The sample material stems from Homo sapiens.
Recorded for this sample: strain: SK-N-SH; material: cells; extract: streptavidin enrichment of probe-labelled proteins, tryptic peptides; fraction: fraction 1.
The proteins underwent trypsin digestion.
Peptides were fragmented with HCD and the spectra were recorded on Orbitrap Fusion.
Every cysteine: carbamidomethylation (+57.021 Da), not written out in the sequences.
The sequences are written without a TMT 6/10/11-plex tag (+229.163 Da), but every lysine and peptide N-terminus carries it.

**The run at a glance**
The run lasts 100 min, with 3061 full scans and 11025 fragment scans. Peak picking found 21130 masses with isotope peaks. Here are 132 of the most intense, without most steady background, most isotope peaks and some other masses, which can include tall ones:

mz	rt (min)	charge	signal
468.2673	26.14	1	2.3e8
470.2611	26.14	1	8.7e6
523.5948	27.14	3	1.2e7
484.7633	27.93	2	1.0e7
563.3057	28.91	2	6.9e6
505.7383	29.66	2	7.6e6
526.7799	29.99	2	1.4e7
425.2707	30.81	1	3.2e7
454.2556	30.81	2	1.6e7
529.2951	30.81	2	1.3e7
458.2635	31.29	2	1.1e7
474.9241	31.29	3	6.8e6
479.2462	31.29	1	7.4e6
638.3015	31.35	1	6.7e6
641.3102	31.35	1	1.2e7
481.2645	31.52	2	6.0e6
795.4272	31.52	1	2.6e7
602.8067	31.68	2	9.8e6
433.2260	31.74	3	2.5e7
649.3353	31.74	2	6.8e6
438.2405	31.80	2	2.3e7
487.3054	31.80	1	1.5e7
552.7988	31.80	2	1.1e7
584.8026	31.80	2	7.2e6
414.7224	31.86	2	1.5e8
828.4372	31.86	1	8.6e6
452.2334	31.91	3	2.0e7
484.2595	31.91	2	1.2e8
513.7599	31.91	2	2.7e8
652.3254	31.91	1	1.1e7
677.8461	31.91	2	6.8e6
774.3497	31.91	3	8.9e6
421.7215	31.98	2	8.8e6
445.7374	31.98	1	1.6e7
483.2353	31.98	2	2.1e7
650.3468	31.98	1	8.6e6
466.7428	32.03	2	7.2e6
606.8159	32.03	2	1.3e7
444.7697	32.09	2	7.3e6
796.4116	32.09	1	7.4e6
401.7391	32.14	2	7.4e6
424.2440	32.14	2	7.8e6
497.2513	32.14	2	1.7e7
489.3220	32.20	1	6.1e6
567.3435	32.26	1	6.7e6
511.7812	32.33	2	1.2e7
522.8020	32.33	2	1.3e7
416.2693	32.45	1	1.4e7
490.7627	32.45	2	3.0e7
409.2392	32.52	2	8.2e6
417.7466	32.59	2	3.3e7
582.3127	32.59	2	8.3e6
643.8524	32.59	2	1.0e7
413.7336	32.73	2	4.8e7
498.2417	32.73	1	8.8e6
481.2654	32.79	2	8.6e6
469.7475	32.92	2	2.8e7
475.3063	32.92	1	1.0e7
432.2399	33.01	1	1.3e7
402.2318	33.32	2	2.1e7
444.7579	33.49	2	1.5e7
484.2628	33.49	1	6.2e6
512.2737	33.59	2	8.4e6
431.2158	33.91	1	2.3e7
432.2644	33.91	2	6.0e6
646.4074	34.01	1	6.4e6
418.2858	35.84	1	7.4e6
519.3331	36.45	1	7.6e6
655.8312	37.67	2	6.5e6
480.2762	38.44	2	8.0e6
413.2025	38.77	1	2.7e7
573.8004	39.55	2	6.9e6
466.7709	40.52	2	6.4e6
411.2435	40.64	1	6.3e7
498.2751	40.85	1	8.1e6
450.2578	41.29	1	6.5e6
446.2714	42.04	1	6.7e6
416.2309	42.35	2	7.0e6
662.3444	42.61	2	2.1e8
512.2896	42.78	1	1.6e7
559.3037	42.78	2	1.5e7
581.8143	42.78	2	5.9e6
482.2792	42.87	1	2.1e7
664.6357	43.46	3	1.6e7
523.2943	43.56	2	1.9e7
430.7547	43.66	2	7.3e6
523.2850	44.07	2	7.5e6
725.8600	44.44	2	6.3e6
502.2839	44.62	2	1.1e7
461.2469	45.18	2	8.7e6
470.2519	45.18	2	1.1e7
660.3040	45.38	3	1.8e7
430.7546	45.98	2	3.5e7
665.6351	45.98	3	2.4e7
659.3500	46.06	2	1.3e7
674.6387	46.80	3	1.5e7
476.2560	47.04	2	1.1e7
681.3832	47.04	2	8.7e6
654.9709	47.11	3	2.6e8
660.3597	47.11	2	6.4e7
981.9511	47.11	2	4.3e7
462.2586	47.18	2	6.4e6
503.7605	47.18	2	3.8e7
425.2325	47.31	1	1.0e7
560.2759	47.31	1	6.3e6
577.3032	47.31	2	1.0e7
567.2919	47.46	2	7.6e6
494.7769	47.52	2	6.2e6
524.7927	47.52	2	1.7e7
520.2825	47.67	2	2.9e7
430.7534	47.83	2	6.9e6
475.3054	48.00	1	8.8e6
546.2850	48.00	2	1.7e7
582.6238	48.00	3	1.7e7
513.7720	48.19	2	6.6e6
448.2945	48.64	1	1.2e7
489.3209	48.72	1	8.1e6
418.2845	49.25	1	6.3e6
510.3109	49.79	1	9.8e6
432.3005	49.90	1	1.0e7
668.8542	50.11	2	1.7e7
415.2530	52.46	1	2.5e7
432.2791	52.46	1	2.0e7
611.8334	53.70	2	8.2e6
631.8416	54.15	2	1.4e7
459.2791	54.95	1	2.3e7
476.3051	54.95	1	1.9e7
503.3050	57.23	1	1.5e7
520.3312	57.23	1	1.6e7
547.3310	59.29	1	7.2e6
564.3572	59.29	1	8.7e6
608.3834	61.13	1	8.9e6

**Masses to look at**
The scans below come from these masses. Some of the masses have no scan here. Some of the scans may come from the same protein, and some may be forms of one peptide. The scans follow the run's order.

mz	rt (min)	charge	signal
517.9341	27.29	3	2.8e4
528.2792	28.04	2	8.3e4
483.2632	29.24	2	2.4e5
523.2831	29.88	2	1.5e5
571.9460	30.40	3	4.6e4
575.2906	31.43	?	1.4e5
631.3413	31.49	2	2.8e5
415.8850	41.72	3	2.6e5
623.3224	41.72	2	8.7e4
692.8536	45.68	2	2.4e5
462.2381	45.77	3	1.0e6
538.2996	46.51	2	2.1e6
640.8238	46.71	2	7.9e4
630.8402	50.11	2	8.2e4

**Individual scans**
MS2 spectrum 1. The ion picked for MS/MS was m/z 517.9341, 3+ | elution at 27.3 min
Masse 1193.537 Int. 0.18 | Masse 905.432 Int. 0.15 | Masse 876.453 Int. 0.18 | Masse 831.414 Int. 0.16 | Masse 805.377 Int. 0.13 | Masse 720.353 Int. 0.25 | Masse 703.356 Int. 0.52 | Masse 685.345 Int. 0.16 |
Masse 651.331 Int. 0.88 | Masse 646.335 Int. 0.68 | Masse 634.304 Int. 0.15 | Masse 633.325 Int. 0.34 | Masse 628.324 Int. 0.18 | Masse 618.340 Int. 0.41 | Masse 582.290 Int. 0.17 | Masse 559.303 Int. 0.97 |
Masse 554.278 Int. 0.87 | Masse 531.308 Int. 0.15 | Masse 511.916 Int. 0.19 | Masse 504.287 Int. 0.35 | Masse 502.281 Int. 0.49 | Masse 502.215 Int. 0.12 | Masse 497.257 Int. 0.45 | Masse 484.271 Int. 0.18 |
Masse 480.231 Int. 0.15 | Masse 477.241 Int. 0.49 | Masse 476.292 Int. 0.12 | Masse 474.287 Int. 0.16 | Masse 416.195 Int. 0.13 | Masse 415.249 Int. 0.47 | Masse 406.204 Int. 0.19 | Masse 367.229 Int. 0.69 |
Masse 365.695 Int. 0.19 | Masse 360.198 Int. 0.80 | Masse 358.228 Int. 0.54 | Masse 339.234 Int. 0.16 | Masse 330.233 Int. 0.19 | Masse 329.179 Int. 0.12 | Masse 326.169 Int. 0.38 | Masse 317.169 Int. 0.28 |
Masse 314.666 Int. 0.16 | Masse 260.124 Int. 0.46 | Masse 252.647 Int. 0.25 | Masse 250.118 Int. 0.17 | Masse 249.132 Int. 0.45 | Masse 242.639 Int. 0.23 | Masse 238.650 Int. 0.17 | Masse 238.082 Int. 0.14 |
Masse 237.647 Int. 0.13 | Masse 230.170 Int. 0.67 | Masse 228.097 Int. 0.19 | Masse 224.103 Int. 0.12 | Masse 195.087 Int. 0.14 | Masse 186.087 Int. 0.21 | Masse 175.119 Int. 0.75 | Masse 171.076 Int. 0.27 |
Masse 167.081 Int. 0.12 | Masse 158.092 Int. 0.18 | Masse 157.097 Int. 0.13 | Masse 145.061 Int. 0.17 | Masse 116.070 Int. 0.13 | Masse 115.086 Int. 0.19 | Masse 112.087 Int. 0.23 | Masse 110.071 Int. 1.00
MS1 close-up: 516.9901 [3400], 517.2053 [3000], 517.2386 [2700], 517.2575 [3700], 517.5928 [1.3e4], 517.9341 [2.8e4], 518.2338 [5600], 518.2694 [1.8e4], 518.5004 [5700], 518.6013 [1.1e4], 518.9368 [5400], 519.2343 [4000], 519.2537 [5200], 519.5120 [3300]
Marked peaks:
175.119 → y1
406.204 → y4
477.241 → y5
367.229 → b1
504.287 → b2
252.647 → b2(2+)
633.325 → b3
317.169 → b3(2+)
365.695 → b4(2+)
158.092 → y1-NH3
339.234 → a1
476.292 → a2
110.071 → imm(H)
112.087 → imm(R-NH3)
230.170 → cleaved tag
Leading candidate: HHEPSTRAGSSR as its M+1 isotope (confidence 90%)
Protein: Filaggrin (FLG, P20930), a common contaminant

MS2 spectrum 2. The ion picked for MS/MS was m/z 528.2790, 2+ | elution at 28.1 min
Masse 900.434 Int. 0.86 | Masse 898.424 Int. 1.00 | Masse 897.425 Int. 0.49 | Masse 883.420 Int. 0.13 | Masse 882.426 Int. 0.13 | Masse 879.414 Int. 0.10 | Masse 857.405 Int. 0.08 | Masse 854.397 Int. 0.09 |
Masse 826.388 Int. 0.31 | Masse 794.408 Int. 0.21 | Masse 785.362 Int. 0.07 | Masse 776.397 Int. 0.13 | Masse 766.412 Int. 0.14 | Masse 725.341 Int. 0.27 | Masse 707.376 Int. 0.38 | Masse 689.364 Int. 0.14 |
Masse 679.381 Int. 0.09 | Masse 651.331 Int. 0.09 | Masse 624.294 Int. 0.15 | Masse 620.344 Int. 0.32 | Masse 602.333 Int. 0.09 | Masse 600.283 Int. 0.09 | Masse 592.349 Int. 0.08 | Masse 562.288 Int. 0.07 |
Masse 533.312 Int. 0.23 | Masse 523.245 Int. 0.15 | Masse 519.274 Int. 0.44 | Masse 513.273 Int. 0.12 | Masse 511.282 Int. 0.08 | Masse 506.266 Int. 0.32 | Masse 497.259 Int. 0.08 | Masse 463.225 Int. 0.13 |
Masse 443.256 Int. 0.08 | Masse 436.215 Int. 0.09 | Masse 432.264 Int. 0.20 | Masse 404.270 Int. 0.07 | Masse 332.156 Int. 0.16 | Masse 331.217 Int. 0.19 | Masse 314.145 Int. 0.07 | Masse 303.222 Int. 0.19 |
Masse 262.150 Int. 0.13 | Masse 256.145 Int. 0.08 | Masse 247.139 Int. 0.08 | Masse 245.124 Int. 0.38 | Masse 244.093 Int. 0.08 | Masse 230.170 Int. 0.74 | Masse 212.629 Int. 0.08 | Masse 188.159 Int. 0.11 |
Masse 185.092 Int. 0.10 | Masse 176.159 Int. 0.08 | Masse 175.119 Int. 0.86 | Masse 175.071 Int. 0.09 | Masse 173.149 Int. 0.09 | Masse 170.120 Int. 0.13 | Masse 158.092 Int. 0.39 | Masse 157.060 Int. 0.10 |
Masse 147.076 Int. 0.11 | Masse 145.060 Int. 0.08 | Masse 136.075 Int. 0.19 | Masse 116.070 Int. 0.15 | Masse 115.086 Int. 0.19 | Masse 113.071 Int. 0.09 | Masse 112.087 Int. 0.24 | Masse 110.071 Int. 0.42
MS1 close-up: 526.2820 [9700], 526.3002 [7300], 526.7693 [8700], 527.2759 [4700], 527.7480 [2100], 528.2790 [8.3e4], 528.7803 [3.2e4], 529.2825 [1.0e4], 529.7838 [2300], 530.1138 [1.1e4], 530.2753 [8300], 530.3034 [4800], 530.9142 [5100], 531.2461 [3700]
Marked peaks:
175.119 → y1
262.150 → y2
436.215 → y4
523.245 → y5
624.294 → y6
725.341 → y7
331.217 → b1
432.264 → b2
533.312 → b3
620.344 → b4
707.376 → b5
794.408 → b6
158.092 → y1-NH3
245.124 → y2-NH3
332.156 → y3-NH3
602.333 → b4-H2O
689.364 → b5-H2O
776.397 → b6-H2O
303.222 → a1
404.270 → a2
592.349 → a4
679.381 → a5
766.412 → a6
519.274 → precursor-H2O(2+)
112.087 → imm(R-NH3)
230.170 → cleaved tag
Leading candidate: TTTSSSSR (confidence 99%)
Protein: Keratin, type II cytoskeletal 6B (KRT6B, P04259) (or a close relative), a common contaminant

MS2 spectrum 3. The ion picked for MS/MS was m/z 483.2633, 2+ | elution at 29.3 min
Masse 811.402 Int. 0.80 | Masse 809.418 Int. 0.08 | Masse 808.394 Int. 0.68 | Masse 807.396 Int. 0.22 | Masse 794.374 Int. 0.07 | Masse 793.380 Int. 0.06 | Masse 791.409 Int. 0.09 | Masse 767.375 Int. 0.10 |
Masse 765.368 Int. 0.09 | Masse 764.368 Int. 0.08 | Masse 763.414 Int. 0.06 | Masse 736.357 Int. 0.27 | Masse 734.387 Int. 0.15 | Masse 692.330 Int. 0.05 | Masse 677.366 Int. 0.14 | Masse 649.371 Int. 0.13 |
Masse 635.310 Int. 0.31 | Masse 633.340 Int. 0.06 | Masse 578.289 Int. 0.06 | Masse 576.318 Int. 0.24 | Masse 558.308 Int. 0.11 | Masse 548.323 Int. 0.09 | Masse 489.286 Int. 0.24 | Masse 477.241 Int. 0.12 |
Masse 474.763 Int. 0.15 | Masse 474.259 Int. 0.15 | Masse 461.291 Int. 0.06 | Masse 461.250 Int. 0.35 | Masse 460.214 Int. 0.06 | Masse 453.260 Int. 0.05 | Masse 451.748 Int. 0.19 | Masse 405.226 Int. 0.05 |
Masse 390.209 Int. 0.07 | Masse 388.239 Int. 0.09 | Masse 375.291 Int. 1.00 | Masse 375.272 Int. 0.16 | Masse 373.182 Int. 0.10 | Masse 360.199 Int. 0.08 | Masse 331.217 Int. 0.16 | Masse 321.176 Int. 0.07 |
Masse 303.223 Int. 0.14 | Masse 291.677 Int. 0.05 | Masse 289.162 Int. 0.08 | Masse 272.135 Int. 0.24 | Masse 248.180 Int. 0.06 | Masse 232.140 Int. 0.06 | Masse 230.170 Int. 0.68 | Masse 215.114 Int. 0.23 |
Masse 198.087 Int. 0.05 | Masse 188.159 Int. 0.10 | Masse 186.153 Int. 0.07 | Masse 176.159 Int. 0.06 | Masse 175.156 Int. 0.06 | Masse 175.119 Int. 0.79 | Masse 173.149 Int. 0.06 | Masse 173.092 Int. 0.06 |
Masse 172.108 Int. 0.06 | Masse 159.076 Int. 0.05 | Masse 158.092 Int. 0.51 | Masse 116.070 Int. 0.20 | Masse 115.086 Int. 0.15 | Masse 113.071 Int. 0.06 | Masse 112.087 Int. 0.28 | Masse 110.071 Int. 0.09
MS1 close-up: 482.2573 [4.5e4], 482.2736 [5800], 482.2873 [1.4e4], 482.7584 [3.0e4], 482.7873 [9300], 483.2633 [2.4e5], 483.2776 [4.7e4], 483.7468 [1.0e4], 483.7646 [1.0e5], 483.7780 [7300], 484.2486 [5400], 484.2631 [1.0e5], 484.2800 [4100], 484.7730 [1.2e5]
Marked peaks:
175.119 → y1
232.140 → y2
289.162 → y3
390.209 → y4
477.241 → y5
578.289 → y6
635.310 → y7
331.217 → b1
388.239 → b2
489.286 → b3
576.318 → b4
677.366 → b5
734.387 → b6
791.409 → b7
158.092 → y1-NH3
215.114 → y2-NH3
272.135 → y3-NH3
373.182 → y4-NH3
460.214 → y5-NH3
558.308 → b4-H2O
303.223 → a1
461.291 → a3
548.323 → a4
649.371 → a5
763.414 → a7
474.259 → precursor-H2O(2+)
112.087 → imm(R-NH3)
230.170 → cleaved tag
474.763 → precursor-H2O(2+) M+1
Leading candidate: TGTSTGGR (confidence 99%)
Protein: Filaggrin (FLG, P20930), a common contaminant

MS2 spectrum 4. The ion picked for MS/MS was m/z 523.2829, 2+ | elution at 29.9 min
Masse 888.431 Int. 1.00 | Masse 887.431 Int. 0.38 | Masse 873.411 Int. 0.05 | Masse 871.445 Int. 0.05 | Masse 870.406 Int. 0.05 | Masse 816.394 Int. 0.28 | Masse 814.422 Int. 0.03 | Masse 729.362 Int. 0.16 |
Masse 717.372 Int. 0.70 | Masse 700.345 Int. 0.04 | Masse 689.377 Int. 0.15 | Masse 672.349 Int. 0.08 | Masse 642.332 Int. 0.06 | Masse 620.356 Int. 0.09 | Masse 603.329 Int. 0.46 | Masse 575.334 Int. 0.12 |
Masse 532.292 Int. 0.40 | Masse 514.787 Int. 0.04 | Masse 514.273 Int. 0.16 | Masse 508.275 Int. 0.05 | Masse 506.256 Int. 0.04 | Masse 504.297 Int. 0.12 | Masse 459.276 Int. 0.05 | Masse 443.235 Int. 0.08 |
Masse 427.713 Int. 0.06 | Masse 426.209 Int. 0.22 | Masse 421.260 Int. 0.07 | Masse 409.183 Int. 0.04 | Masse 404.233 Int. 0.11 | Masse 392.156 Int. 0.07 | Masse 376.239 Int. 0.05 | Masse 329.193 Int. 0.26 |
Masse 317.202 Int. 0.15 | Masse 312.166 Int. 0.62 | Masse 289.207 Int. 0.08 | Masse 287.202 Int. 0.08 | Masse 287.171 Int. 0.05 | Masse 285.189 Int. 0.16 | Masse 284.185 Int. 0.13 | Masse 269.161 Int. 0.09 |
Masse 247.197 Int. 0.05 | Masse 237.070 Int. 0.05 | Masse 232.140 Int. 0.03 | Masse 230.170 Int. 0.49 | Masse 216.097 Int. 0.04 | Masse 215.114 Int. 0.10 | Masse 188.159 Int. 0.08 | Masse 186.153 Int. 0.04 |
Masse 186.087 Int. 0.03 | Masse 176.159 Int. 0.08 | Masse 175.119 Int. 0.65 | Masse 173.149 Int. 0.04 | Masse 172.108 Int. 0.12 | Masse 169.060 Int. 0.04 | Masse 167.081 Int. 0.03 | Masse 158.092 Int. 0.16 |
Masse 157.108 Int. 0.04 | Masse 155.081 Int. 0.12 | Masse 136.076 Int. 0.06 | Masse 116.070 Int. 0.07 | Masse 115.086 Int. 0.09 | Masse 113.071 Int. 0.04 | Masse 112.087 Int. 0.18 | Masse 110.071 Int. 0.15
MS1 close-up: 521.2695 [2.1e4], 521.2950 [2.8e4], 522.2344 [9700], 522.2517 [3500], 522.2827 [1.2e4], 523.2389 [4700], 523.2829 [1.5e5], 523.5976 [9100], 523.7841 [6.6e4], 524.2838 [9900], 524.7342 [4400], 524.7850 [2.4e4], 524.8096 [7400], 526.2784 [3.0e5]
Marked peaks:
175.119 → y1
232.140 → y2
329.193 → y3
443.235 → y4
514.273 → y5
642.332 → y6
729.362 → y7
317.202 → b1
404.233 → b2
532.292 → b3
603.329 → b4
717.372 → b5
814.422 → b6
871.445 → b7
157.108 → y1-H2O
158.092 → y1-NH3
215.114 → y2-NH3
312.166 → y3-NH3
426.209 → y4-NH3
700.345 → b5-NH3
289.207 → a1
376.239 → a2
504.297 → a3
575.334 → a4
689.377 → a5
155.081 → PG internal
186.087 → AN internal
216.097 → SQ internal
112.087 → imm(R-NH3)
230.170 → cleaved tag
Leading candidate: SSQANPGR (confidence 99%)
Protein: Condensin-2 complex subunit D3 (NCAPD3, P42695)

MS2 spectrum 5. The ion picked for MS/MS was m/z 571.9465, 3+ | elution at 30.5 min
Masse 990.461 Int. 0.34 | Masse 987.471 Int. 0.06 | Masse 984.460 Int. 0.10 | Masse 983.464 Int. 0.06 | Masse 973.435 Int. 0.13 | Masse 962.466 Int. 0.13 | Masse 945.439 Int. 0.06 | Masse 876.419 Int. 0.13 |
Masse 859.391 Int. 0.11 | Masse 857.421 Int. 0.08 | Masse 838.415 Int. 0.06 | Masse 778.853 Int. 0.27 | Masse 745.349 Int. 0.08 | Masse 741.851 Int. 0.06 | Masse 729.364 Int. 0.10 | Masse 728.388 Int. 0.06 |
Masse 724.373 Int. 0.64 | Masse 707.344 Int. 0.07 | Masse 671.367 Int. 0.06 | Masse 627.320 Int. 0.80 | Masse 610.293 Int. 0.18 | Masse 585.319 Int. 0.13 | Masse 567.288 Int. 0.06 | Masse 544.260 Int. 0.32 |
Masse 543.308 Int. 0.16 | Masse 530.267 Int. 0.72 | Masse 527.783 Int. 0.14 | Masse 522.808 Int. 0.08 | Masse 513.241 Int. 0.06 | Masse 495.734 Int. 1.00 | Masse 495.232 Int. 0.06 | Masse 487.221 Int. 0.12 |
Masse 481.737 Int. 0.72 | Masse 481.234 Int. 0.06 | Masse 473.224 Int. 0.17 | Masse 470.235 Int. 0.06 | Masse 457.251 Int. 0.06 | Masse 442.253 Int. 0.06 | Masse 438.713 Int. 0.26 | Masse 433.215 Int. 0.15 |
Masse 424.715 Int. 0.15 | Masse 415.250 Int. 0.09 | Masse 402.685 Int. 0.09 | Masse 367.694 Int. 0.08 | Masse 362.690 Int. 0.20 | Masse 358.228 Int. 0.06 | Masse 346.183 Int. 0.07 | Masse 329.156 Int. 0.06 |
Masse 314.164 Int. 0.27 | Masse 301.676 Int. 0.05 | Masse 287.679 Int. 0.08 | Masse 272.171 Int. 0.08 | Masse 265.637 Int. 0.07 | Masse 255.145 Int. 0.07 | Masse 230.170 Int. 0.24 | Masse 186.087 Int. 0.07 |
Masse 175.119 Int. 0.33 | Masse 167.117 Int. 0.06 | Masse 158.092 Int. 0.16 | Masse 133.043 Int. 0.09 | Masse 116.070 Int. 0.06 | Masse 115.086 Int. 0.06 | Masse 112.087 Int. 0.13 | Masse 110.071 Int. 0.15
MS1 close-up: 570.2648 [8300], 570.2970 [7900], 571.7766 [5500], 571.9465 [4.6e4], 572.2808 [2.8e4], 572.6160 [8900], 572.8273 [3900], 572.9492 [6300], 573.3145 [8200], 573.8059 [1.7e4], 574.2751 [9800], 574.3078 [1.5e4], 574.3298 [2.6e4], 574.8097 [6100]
Marked peaks:
175.119 → y1
346.183 → y4
433.215 → y5
530.267 → y6
265.637 → y6(2+)
627.320 → y7
314.164 → y7(2+)
724.373 → y8
362.690 → y8(2+)
838.415 → y9
301.676 → b3(2+)
876.419 → b5
438.713 → b5(2+)
990.461 → b6
495.734 → b6(2+)
544.260 → b7(2+)
741.851 → b12(2+)
158.092 → y1-NH3
329.156 → y4-NH3
513.241 → y6-NH3
610.293 → y7-NH3
707.344 → y8-NH3
585.319 → b3-NH3
745.349 → b4-NH3
859.391 → b5-NH3
973.435 → b6-NH3
487.221 → b6-NH3(2+)
962.466 → a6
857.421 → precursor(2+)
112.087 → imm(R-NH3)
133.043 → imm(C(cam))
230.170 → cleaved tag
Leading candidate: SRECNNPPPSGGGR (confidence 99%)
Protein: Complement component C7 (C7, P10643)

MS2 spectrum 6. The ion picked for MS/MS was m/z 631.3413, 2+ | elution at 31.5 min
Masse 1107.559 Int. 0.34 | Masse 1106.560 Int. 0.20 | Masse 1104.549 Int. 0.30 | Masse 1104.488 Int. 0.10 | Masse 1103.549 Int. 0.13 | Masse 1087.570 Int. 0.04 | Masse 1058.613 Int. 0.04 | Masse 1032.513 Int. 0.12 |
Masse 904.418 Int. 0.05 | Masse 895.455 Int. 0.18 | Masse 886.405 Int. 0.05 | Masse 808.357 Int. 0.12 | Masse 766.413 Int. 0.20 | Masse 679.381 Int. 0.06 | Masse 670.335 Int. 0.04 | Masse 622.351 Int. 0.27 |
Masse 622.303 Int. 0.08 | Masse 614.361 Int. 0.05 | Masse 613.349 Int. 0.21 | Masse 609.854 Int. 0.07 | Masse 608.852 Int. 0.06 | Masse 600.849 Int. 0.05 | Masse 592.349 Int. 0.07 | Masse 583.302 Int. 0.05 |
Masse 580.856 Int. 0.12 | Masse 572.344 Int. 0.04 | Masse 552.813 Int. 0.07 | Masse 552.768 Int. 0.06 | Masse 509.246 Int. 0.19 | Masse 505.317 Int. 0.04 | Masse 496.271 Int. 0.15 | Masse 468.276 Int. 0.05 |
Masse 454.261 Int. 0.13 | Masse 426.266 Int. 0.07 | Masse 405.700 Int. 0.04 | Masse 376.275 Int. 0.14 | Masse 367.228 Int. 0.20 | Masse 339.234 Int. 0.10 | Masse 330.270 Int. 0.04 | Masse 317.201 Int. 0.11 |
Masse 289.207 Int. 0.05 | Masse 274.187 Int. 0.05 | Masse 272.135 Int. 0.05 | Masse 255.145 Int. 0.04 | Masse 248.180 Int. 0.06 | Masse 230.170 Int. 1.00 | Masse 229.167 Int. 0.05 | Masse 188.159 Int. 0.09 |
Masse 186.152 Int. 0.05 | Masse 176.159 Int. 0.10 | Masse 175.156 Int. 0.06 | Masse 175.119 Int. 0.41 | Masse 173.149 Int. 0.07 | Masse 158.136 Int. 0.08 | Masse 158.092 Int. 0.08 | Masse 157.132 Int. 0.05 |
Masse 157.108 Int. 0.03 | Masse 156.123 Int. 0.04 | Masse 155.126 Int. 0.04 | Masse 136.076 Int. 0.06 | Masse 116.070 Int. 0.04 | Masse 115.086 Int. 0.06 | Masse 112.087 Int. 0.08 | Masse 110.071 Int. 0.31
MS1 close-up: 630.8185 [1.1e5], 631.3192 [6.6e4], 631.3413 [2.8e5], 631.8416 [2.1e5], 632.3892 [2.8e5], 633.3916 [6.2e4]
Marked peaks:
376.275 → y1
505.317 → y2
592.349 → y3
679.381 → y4
766.413 → y5
895.455 → y6
367.228 → b1
496.271 → b2
583.302 → b3
670.335 → b4
886.405 → b6
339.234 → a1
468.276 → a2
110.071 → imm(H)
230.170 → cleaved tag
Leading candidate: HESSSEK (confidence 99%)
Protein: Filaggrin (FLG, P20930), a common contaminant

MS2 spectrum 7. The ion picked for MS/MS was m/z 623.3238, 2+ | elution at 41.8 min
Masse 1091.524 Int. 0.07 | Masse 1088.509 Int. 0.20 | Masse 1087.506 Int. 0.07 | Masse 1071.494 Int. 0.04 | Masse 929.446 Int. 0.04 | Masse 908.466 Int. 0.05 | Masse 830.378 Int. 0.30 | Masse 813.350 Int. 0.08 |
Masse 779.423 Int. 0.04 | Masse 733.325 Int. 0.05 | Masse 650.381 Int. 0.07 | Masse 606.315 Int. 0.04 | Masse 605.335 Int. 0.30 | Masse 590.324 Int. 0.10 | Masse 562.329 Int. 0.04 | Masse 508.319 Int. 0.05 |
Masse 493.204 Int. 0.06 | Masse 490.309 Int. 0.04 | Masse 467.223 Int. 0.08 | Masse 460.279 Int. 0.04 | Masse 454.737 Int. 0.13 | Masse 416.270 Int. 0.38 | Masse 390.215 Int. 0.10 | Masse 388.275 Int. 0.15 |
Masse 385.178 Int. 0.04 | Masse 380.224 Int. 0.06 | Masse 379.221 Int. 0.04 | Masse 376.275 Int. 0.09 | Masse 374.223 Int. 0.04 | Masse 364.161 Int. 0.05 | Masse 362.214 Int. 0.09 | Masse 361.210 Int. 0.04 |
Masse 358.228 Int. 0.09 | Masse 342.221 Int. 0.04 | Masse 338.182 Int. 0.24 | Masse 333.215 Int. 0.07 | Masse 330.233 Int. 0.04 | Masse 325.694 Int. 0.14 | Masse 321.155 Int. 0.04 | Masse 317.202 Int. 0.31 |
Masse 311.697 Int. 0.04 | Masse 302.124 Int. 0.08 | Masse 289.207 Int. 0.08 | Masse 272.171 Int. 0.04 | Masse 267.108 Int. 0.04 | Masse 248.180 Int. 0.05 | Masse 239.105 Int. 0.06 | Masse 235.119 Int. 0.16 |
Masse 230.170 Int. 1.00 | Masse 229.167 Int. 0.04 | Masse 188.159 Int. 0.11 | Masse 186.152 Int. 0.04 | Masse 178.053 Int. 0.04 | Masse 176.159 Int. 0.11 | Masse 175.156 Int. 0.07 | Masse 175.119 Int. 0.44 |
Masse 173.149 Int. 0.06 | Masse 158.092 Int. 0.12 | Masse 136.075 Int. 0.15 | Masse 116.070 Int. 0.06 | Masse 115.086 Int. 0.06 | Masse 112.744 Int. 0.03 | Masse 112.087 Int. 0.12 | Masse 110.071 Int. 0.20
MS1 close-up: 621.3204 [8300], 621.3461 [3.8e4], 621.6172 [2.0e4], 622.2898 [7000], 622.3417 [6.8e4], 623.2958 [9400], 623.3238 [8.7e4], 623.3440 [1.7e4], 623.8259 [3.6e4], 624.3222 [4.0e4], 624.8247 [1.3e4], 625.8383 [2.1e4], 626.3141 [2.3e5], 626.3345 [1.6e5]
Marked peaks:
175.119 → y1
338.182 → y2
467.223 → y3
733.325 → y5
830.378 → y6
929.446 → y7
317.202 → b1
416.270 → b2
650.381 → b4
325.694 → b4(2+)
779.423 → b5
390.215 → b5(2+)
908.466 → b6
454.737 → b6(2+)
158.092 → y1-NH3
321.155 → y2-NH3
813.350 → y6-NH3
289.207 → a1
388.275 → a2
235.119 → PH internal
267.108 → HE internal
364.161 → PHE internal
493.204 → PHEE internal
110.071 → imm(H)
112.087 → imm(R-NH3)
136.075 → imm(Y)
230.170 → cleaved tag
Leading candidate: SVPHEEYR (confidence 99%)
Protein: Myelin expression factor 2 (MYEF2, Q9P2K5)

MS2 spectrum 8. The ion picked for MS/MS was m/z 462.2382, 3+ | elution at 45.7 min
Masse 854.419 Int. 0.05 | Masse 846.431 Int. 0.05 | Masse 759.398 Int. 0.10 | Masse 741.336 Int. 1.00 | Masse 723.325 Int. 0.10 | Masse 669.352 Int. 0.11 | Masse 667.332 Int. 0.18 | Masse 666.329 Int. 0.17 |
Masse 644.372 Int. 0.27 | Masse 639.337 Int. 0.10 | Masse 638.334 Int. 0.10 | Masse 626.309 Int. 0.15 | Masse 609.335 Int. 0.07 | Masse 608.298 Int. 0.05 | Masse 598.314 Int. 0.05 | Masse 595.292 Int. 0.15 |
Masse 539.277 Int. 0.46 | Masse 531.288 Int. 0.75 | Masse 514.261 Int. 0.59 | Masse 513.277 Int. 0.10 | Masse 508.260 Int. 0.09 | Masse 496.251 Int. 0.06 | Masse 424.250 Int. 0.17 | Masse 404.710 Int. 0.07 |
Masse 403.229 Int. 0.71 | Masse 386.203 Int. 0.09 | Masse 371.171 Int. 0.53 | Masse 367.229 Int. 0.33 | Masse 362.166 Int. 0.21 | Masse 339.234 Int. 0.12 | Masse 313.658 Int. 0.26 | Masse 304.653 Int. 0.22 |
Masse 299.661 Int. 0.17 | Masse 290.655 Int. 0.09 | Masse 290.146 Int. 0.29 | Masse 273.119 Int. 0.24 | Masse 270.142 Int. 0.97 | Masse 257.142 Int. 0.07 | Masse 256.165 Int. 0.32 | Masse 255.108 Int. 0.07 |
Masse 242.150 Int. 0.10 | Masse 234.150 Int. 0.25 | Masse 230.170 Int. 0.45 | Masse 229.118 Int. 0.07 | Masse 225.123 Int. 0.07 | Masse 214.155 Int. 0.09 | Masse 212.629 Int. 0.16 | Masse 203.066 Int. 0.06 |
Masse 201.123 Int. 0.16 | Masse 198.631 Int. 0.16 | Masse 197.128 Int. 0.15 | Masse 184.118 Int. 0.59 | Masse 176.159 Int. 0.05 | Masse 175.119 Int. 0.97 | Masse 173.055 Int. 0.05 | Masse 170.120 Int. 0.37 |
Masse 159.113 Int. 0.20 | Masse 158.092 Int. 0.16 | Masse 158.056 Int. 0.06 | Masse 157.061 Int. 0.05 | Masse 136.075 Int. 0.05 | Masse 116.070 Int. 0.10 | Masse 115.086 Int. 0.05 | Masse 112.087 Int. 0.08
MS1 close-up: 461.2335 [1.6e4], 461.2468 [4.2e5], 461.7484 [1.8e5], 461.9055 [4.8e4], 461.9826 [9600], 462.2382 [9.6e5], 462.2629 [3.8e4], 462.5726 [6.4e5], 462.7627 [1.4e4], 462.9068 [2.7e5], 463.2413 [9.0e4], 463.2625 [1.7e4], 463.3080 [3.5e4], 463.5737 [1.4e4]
Marked peaks:
175.119 → y1
290.146 → y2
403.229 → y3
531.288 → y4
644.372 → y5
759.398 → y6
846.431 → y7
367.229 → b1
184.118 → b1(2+)
424.250 → b2
212.629 → b2(2+)
539.277 → b3
270.142 → b3(2+)
626.309 → b4
313.658 → b4(2+)
741.336 → b5
371.171 → b5(2+)
854.419 → b6
158.092 → y1-NH3
273.119 → y2-NH3
386.203 → y3-NH3
513.277 → y4-H2O
514.261 → y4-NH3
257.142 → y4-H2O(2+)
608.298 → b4-H2O
304.653 → b4-H2O(2+)
723.325 → b5-H2O
362.166 → b5-H2O(2+)
339.234 → a1
598.314 → a4
173.055 → GD internal
201.123 → DL-CO internal
203.066 → DS internal
214.155 → LQ-CO internal
229.118 → DL internal
242.150 → LQ internal
112.087 → imm(R-NH3)
230.170 → cleaved tag
Leading candidate: HGDSDLQLDR (confidence 99%)
Protein: Tubulin beta chain (TUBB, P07437)

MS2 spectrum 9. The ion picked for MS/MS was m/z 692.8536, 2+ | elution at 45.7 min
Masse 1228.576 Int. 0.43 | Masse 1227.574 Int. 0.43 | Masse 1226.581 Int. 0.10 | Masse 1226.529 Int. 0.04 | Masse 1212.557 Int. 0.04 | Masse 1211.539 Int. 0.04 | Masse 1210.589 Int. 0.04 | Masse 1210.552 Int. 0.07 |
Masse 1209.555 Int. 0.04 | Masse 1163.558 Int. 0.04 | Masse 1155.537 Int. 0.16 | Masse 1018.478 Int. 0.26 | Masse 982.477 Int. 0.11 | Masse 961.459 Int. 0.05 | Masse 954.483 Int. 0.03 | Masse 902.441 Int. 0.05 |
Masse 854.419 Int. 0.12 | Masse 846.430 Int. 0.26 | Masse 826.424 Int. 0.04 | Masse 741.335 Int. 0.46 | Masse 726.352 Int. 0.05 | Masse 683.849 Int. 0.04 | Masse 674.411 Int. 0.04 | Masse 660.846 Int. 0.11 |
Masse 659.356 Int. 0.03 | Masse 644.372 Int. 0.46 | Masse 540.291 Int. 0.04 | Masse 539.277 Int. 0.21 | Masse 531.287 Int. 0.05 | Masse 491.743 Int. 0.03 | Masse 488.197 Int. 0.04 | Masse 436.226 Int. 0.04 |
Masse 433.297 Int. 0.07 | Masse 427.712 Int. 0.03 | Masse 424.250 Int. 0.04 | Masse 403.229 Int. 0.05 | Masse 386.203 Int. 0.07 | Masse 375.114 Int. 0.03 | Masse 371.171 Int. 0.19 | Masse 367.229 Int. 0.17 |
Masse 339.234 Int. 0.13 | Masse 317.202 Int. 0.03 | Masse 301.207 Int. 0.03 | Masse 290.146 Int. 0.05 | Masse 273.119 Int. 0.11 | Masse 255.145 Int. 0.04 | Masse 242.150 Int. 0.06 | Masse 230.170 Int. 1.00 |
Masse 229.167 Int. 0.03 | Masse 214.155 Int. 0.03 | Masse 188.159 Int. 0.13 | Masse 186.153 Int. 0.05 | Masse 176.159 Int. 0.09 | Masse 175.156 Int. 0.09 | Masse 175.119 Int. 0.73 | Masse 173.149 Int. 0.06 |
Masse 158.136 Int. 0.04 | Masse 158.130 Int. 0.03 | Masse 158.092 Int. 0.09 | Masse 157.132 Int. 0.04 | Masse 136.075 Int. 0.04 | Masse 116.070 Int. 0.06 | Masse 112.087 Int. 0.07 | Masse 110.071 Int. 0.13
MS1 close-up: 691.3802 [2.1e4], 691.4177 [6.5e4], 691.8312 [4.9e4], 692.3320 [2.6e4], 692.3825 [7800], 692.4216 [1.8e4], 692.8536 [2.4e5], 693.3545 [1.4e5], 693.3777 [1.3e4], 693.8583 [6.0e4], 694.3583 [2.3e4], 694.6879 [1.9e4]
The same neutral mass as scan 8, in a different charge state and at about the same time. Recurring here: that scan's b5(2+), b6, y1, y2, y3, y4, y5 and y7.
Marked peaks:
175.119 → y1
290.146 → y2
403.229 → y3
531.287 → y4
644.372 → y5
846.430 → y7
961.459 → y8
1018.478 → y9
367.229 → b1
424.250 → b2
539.277 → b3
741.335 → b5
371.171 → b5(2+)
854.419 → b6
427.712 → b6(2+)
982.477 → b7
491.743 → b7(2+)
1210.589 → b9
158.092 → y1-NH3
273.119 → y2-NH3
386.203 → y3-NH3
339.234 → a1
826.424 → a6
954.483 → a7
683.849 → precursor-H2O(2+)
214.155 → LQ-CO internal
242.150 → LQ internal
375.114 → GDSD internal
110.071 → imm(H)
112.087 → imm(R-NH3)
230.170 → cleaved tag
Leading candidate: HGDSDLQLDR (confidence 99%)
Protein: Tubulin beta chain (TUBB, P07437)

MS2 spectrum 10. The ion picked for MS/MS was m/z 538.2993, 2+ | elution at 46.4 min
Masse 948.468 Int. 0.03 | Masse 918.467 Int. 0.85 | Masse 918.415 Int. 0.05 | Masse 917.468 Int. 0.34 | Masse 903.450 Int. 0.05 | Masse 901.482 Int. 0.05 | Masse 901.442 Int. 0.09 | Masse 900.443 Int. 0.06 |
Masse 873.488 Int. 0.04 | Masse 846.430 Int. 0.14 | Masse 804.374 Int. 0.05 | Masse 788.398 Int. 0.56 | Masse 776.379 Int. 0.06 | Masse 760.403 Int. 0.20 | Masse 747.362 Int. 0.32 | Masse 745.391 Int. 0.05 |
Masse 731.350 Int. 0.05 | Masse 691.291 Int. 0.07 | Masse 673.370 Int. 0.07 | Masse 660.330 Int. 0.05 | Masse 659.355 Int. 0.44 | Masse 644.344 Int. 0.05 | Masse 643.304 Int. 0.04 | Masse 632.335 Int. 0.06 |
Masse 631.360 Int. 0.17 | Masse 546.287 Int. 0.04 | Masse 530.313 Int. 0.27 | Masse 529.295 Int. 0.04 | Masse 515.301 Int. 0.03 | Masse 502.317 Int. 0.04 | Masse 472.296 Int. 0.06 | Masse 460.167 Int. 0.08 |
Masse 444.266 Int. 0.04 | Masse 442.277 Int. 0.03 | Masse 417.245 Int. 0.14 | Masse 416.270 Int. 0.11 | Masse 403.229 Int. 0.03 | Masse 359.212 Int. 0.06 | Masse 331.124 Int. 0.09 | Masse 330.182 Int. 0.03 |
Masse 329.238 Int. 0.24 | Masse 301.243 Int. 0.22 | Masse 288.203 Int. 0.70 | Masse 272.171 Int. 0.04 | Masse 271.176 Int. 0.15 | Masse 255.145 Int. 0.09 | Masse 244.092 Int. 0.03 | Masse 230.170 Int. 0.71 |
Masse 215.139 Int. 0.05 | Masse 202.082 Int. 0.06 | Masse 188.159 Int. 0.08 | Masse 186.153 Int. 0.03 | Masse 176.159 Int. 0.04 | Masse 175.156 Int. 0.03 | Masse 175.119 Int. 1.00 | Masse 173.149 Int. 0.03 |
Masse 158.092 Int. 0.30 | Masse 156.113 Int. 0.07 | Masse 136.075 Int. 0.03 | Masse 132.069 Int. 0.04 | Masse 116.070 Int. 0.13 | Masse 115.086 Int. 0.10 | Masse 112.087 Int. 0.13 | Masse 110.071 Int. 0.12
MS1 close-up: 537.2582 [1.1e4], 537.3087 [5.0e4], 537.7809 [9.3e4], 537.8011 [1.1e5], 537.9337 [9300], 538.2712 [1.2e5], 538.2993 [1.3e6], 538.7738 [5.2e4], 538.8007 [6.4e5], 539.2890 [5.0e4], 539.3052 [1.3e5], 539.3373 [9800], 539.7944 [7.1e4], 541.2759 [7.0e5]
Marked peaks:
175.119 → y1
288.203 → y2
417.245 → y3
546.287 → y4
660.330 → y5
747.362 → y6
329.238 → b1
416.270 → b2
530.313 → b3
659.355 → b4
788.398 → b5
901.482 → b6
158.092 → y1-NH3
271.176 → y2-NH3
643.304 → y5-NH3
301.243 → a1
502.317 → a3
631.360 → a4
760.403 → a5
873.488 → a6
529.295 → precursor-H2O(2+)
202.082 → SN internal
244.092 → NE internal
331.124 → SNE internal
460.167 → SNEE internal
112.087 → imm(R-NH3)
230.170 → cleaved tag
Leading candidate: VSNEELR (confidence 99%)
Protein: Elongation factor 1-gamma (EEF1G, P26641)

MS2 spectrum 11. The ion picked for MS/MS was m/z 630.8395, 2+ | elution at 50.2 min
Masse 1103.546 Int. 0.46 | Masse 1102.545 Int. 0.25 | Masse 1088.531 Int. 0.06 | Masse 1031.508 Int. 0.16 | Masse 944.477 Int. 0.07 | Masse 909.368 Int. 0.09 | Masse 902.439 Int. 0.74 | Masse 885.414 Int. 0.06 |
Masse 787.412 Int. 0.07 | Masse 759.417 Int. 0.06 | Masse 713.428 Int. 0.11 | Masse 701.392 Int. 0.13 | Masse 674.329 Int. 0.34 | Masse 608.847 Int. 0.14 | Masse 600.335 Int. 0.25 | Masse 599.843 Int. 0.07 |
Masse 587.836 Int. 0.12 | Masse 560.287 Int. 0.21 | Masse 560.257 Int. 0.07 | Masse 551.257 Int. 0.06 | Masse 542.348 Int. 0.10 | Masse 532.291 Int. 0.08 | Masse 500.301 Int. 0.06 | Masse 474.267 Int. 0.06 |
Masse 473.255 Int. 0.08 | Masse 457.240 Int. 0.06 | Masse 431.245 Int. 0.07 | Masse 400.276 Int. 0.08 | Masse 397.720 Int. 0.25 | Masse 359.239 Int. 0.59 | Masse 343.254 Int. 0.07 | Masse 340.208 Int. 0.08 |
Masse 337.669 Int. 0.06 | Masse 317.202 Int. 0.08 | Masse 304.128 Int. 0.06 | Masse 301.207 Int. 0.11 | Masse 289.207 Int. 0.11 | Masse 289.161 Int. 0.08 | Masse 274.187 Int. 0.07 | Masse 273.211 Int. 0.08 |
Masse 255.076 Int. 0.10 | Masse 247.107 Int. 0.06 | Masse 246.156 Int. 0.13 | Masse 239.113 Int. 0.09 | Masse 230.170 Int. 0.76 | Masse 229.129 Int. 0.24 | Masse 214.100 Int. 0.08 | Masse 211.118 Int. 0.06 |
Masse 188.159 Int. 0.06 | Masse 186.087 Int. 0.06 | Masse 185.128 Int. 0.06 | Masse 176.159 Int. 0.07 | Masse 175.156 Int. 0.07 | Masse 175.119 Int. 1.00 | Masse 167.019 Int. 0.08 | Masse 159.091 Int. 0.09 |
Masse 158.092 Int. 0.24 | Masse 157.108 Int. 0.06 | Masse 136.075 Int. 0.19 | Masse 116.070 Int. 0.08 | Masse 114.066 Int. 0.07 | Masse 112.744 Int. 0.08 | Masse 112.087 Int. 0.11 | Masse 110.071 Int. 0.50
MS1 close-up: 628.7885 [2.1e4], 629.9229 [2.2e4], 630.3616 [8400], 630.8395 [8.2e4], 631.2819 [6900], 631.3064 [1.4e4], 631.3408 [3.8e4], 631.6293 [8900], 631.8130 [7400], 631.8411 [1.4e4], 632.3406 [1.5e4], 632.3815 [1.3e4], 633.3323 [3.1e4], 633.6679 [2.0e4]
Marked peaks:
175.119 → y1
246.156 → y2
359.239 → y3
474.267 → y4
701.392 → y6
944.477 → y8
317.202 → b1
431.245 → b2
560.287 → b3
674.329 → b4
787.412 → b5
902.439 → b6
157.108 → y1-H2O
158.092 → y1-NH3
229.129 → y2-NH3
457.240 → y4-NH3
885.414 → b6-NH3
289.207 → a1
532.291 → a3
759.417 → a5
185.128 → LA internal
112.087 → imm(R-NH3)
230.170 → cleaved tag
Leading candidate: SNENLDLAR (confidence 99%)
Protein: Lon protease homolog, mitochondrial (LONP1, P36776)

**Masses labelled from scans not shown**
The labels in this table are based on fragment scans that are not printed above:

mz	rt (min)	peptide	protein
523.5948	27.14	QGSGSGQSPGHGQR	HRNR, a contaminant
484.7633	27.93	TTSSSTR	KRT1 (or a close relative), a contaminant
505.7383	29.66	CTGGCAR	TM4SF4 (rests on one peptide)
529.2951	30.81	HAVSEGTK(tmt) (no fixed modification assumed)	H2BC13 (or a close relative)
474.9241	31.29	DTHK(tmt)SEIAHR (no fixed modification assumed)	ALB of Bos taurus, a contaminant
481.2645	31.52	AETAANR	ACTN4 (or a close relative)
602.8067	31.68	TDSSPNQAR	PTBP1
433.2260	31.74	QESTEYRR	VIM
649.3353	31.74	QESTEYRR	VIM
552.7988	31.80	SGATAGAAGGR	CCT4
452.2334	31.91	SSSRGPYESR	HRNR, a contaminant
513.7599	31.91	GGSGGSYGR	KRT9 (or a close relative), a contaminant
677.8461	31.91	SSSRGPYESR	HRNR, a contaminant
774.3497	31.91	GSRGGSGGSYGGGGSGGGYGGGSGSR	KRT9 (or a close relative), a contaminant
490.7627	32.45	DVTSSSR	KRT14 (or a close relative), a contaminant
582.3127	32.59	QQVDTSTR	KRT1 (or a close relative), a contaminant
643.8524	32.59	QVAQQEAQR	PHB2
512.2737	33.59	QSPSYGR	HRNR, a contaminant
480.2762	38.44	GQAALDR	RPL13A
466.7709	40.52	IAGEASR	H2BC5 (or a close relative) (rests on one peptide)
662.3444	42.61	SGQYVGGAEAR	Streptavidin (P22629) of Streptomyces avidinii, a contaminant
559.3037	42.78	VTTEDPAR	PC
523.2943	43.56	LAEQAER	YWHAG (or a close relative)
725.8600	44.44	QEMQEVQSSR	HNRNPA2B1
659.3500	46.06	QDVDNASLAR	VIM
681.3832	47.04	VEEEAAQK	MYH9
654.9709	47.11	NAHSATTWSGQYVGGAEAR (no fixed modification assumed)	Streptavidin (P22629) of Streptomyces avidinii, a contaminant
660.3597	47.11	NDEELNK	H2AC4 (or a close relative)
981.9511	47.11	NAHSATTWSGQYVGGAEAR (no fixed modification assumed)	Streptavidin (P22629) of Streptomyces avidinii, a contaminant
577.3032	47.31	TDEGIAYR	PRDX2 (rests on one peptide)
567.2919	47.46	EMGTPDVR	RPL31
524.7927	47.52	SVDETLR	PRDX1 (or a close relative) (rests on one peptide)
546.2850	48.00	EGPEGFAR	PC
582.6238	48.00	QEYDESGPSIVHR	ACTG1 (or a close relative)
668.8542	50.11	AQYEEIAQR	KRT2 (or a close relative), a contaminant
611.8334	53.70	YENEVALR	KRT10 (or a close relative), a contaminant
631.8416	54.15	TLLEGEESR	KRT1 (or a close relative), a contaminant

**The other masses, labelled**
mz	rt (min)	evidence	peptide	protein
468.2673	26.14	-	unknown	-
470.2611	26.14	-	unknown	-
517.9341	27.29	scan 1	HHEPSTRAGSSR as its M+1 isotope	FLG, a contaminant
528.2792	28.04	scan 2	TTTSSSSR	KRT6B (or a close relative), a contaminant
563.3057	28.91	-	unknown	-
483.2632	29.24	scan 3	TGTSTGGR	FLG, a contaminant
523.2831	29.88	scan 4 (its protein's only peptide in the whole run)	SSQANPGR	NCAPD3 (rests on one peptide)
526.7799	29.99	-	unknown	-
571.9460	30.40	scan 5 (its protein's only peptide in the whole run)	SRECNNPPPSGGGR	C7 (rests on one peptide)
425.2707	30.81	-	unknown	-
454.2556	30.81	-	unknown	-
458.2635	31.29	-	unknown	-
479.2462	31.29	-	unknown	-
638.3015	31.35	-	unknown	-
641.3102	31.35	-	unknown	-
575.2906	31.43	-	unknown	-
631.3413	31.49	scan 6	HESSSEK	FLG, a contaminant
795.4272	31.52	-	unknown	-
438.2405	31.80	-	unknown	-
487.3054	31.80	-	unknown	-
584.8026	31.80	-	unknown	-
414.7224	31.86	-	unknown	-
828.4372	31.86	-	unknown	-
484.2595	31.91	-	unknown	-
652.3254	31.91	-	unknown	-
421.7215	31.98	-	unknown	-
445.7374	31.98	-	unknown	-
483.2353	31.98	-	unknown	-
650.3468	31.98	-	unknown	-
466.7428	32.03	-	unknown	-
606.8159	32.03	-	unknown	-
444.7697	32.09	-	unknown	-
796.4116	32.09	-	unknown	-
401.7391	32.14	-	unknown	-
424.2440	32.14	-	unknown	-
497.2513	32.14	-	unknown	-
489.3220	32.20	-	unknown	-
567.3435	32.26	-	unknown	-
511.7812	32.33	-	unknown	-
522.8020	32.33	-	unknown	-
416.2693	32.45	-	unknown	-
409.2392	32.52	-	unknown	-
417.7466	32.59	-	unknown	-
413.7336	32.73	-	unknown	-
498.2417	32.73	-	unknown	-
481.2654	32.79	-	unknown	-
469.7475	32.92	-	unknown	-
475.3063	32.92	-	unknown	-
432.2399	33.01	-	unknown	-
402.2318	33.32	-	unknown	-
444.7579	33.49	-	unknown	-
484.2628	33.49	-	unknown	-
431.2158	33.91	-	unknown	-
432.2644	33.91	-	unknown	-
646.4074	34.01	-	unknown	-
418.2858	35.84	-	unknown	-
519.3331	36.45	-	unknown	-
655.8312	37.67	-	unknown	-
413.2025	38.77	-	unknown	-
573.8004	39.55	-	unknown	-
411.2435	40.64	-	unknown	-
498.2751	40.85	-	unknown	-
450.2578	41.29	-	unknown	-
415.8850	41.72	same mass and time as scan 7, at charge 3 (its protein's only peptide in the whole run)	SVPHEEYR	MYEF2 (rests on one peptide)
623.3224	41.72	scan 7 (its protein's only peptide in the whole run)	SVPHEEYR	MYEF2 (rests on one peptide)
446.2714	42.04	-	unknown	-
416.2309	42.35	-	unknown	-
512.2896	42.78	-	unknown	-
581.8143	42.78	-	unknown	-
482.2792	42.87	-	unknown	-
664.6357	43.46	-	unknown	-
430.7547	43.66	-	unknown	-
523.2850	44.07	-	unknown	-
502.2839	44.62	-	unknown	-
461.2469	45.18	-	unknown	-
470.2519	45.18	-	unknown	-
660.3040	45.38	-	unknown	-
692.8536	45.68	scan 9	HGDSDLQLDR	TUBB
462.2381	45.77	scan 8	HGDSDLQLDR	TUBB
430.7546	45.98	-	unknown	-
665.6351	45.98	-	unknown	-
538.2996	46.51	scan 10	VSNEELR	EEF1G
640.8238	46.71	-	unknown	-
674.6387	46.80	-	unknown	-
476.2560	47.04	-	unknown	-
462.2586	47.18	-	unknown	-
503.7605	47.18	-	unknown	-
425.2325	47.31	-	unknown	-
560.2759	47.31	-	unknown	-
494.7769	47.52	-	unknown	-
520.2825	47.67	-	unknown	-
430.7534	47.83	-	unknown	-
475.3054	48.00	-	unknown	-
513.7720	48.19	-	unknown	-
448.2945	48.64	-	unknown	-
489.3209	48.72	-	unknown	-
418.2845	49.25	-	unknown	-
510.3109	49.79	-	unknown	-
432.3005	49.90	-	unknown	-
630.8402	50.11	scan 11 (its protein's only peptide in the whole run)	SNENLDLAR	LONP1 (rests on one peptide)
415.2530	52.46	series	likely an ethoxylated polymer, in a series 44.026 Da apart in neutral mass	-
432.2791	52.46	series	likely an ethoxylated polymer, in a series 44.026 Da apart in neutral mass	-
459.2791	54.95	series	likely an ethoxylated polymer, in a series 44.026 Da apart in neutral mass	-
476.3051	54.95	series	likely an ethoxylated polymer, in a series 44.026 Da apart in neutral mass	-
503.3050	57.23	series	likely an ethoxylated polymer, in a series 44.026 Da apart in neutral mass	-
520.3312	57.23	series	likely an ethoxylated polymer, in a series 44.026 Da apart in neutral mass	-
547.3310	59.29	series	likely an ethoxylated polymer, in a series 44.026 Da apart in neutral mass	-
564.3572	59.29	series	likely an ethoxylated polymer, in a series 44.026 Da apart in neutral mass	-
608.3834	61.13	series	likely an ethoxylated polymer, in a series 44.026 Da apart in neutral mass	-

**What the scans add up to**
- Scans 1, 3 and 6: 3 peptides of Filaggrin (FLG, P20930), a common contaminant. These scans cover residues 152-158, 485-492 and 1561-1572 of its 4061 residues.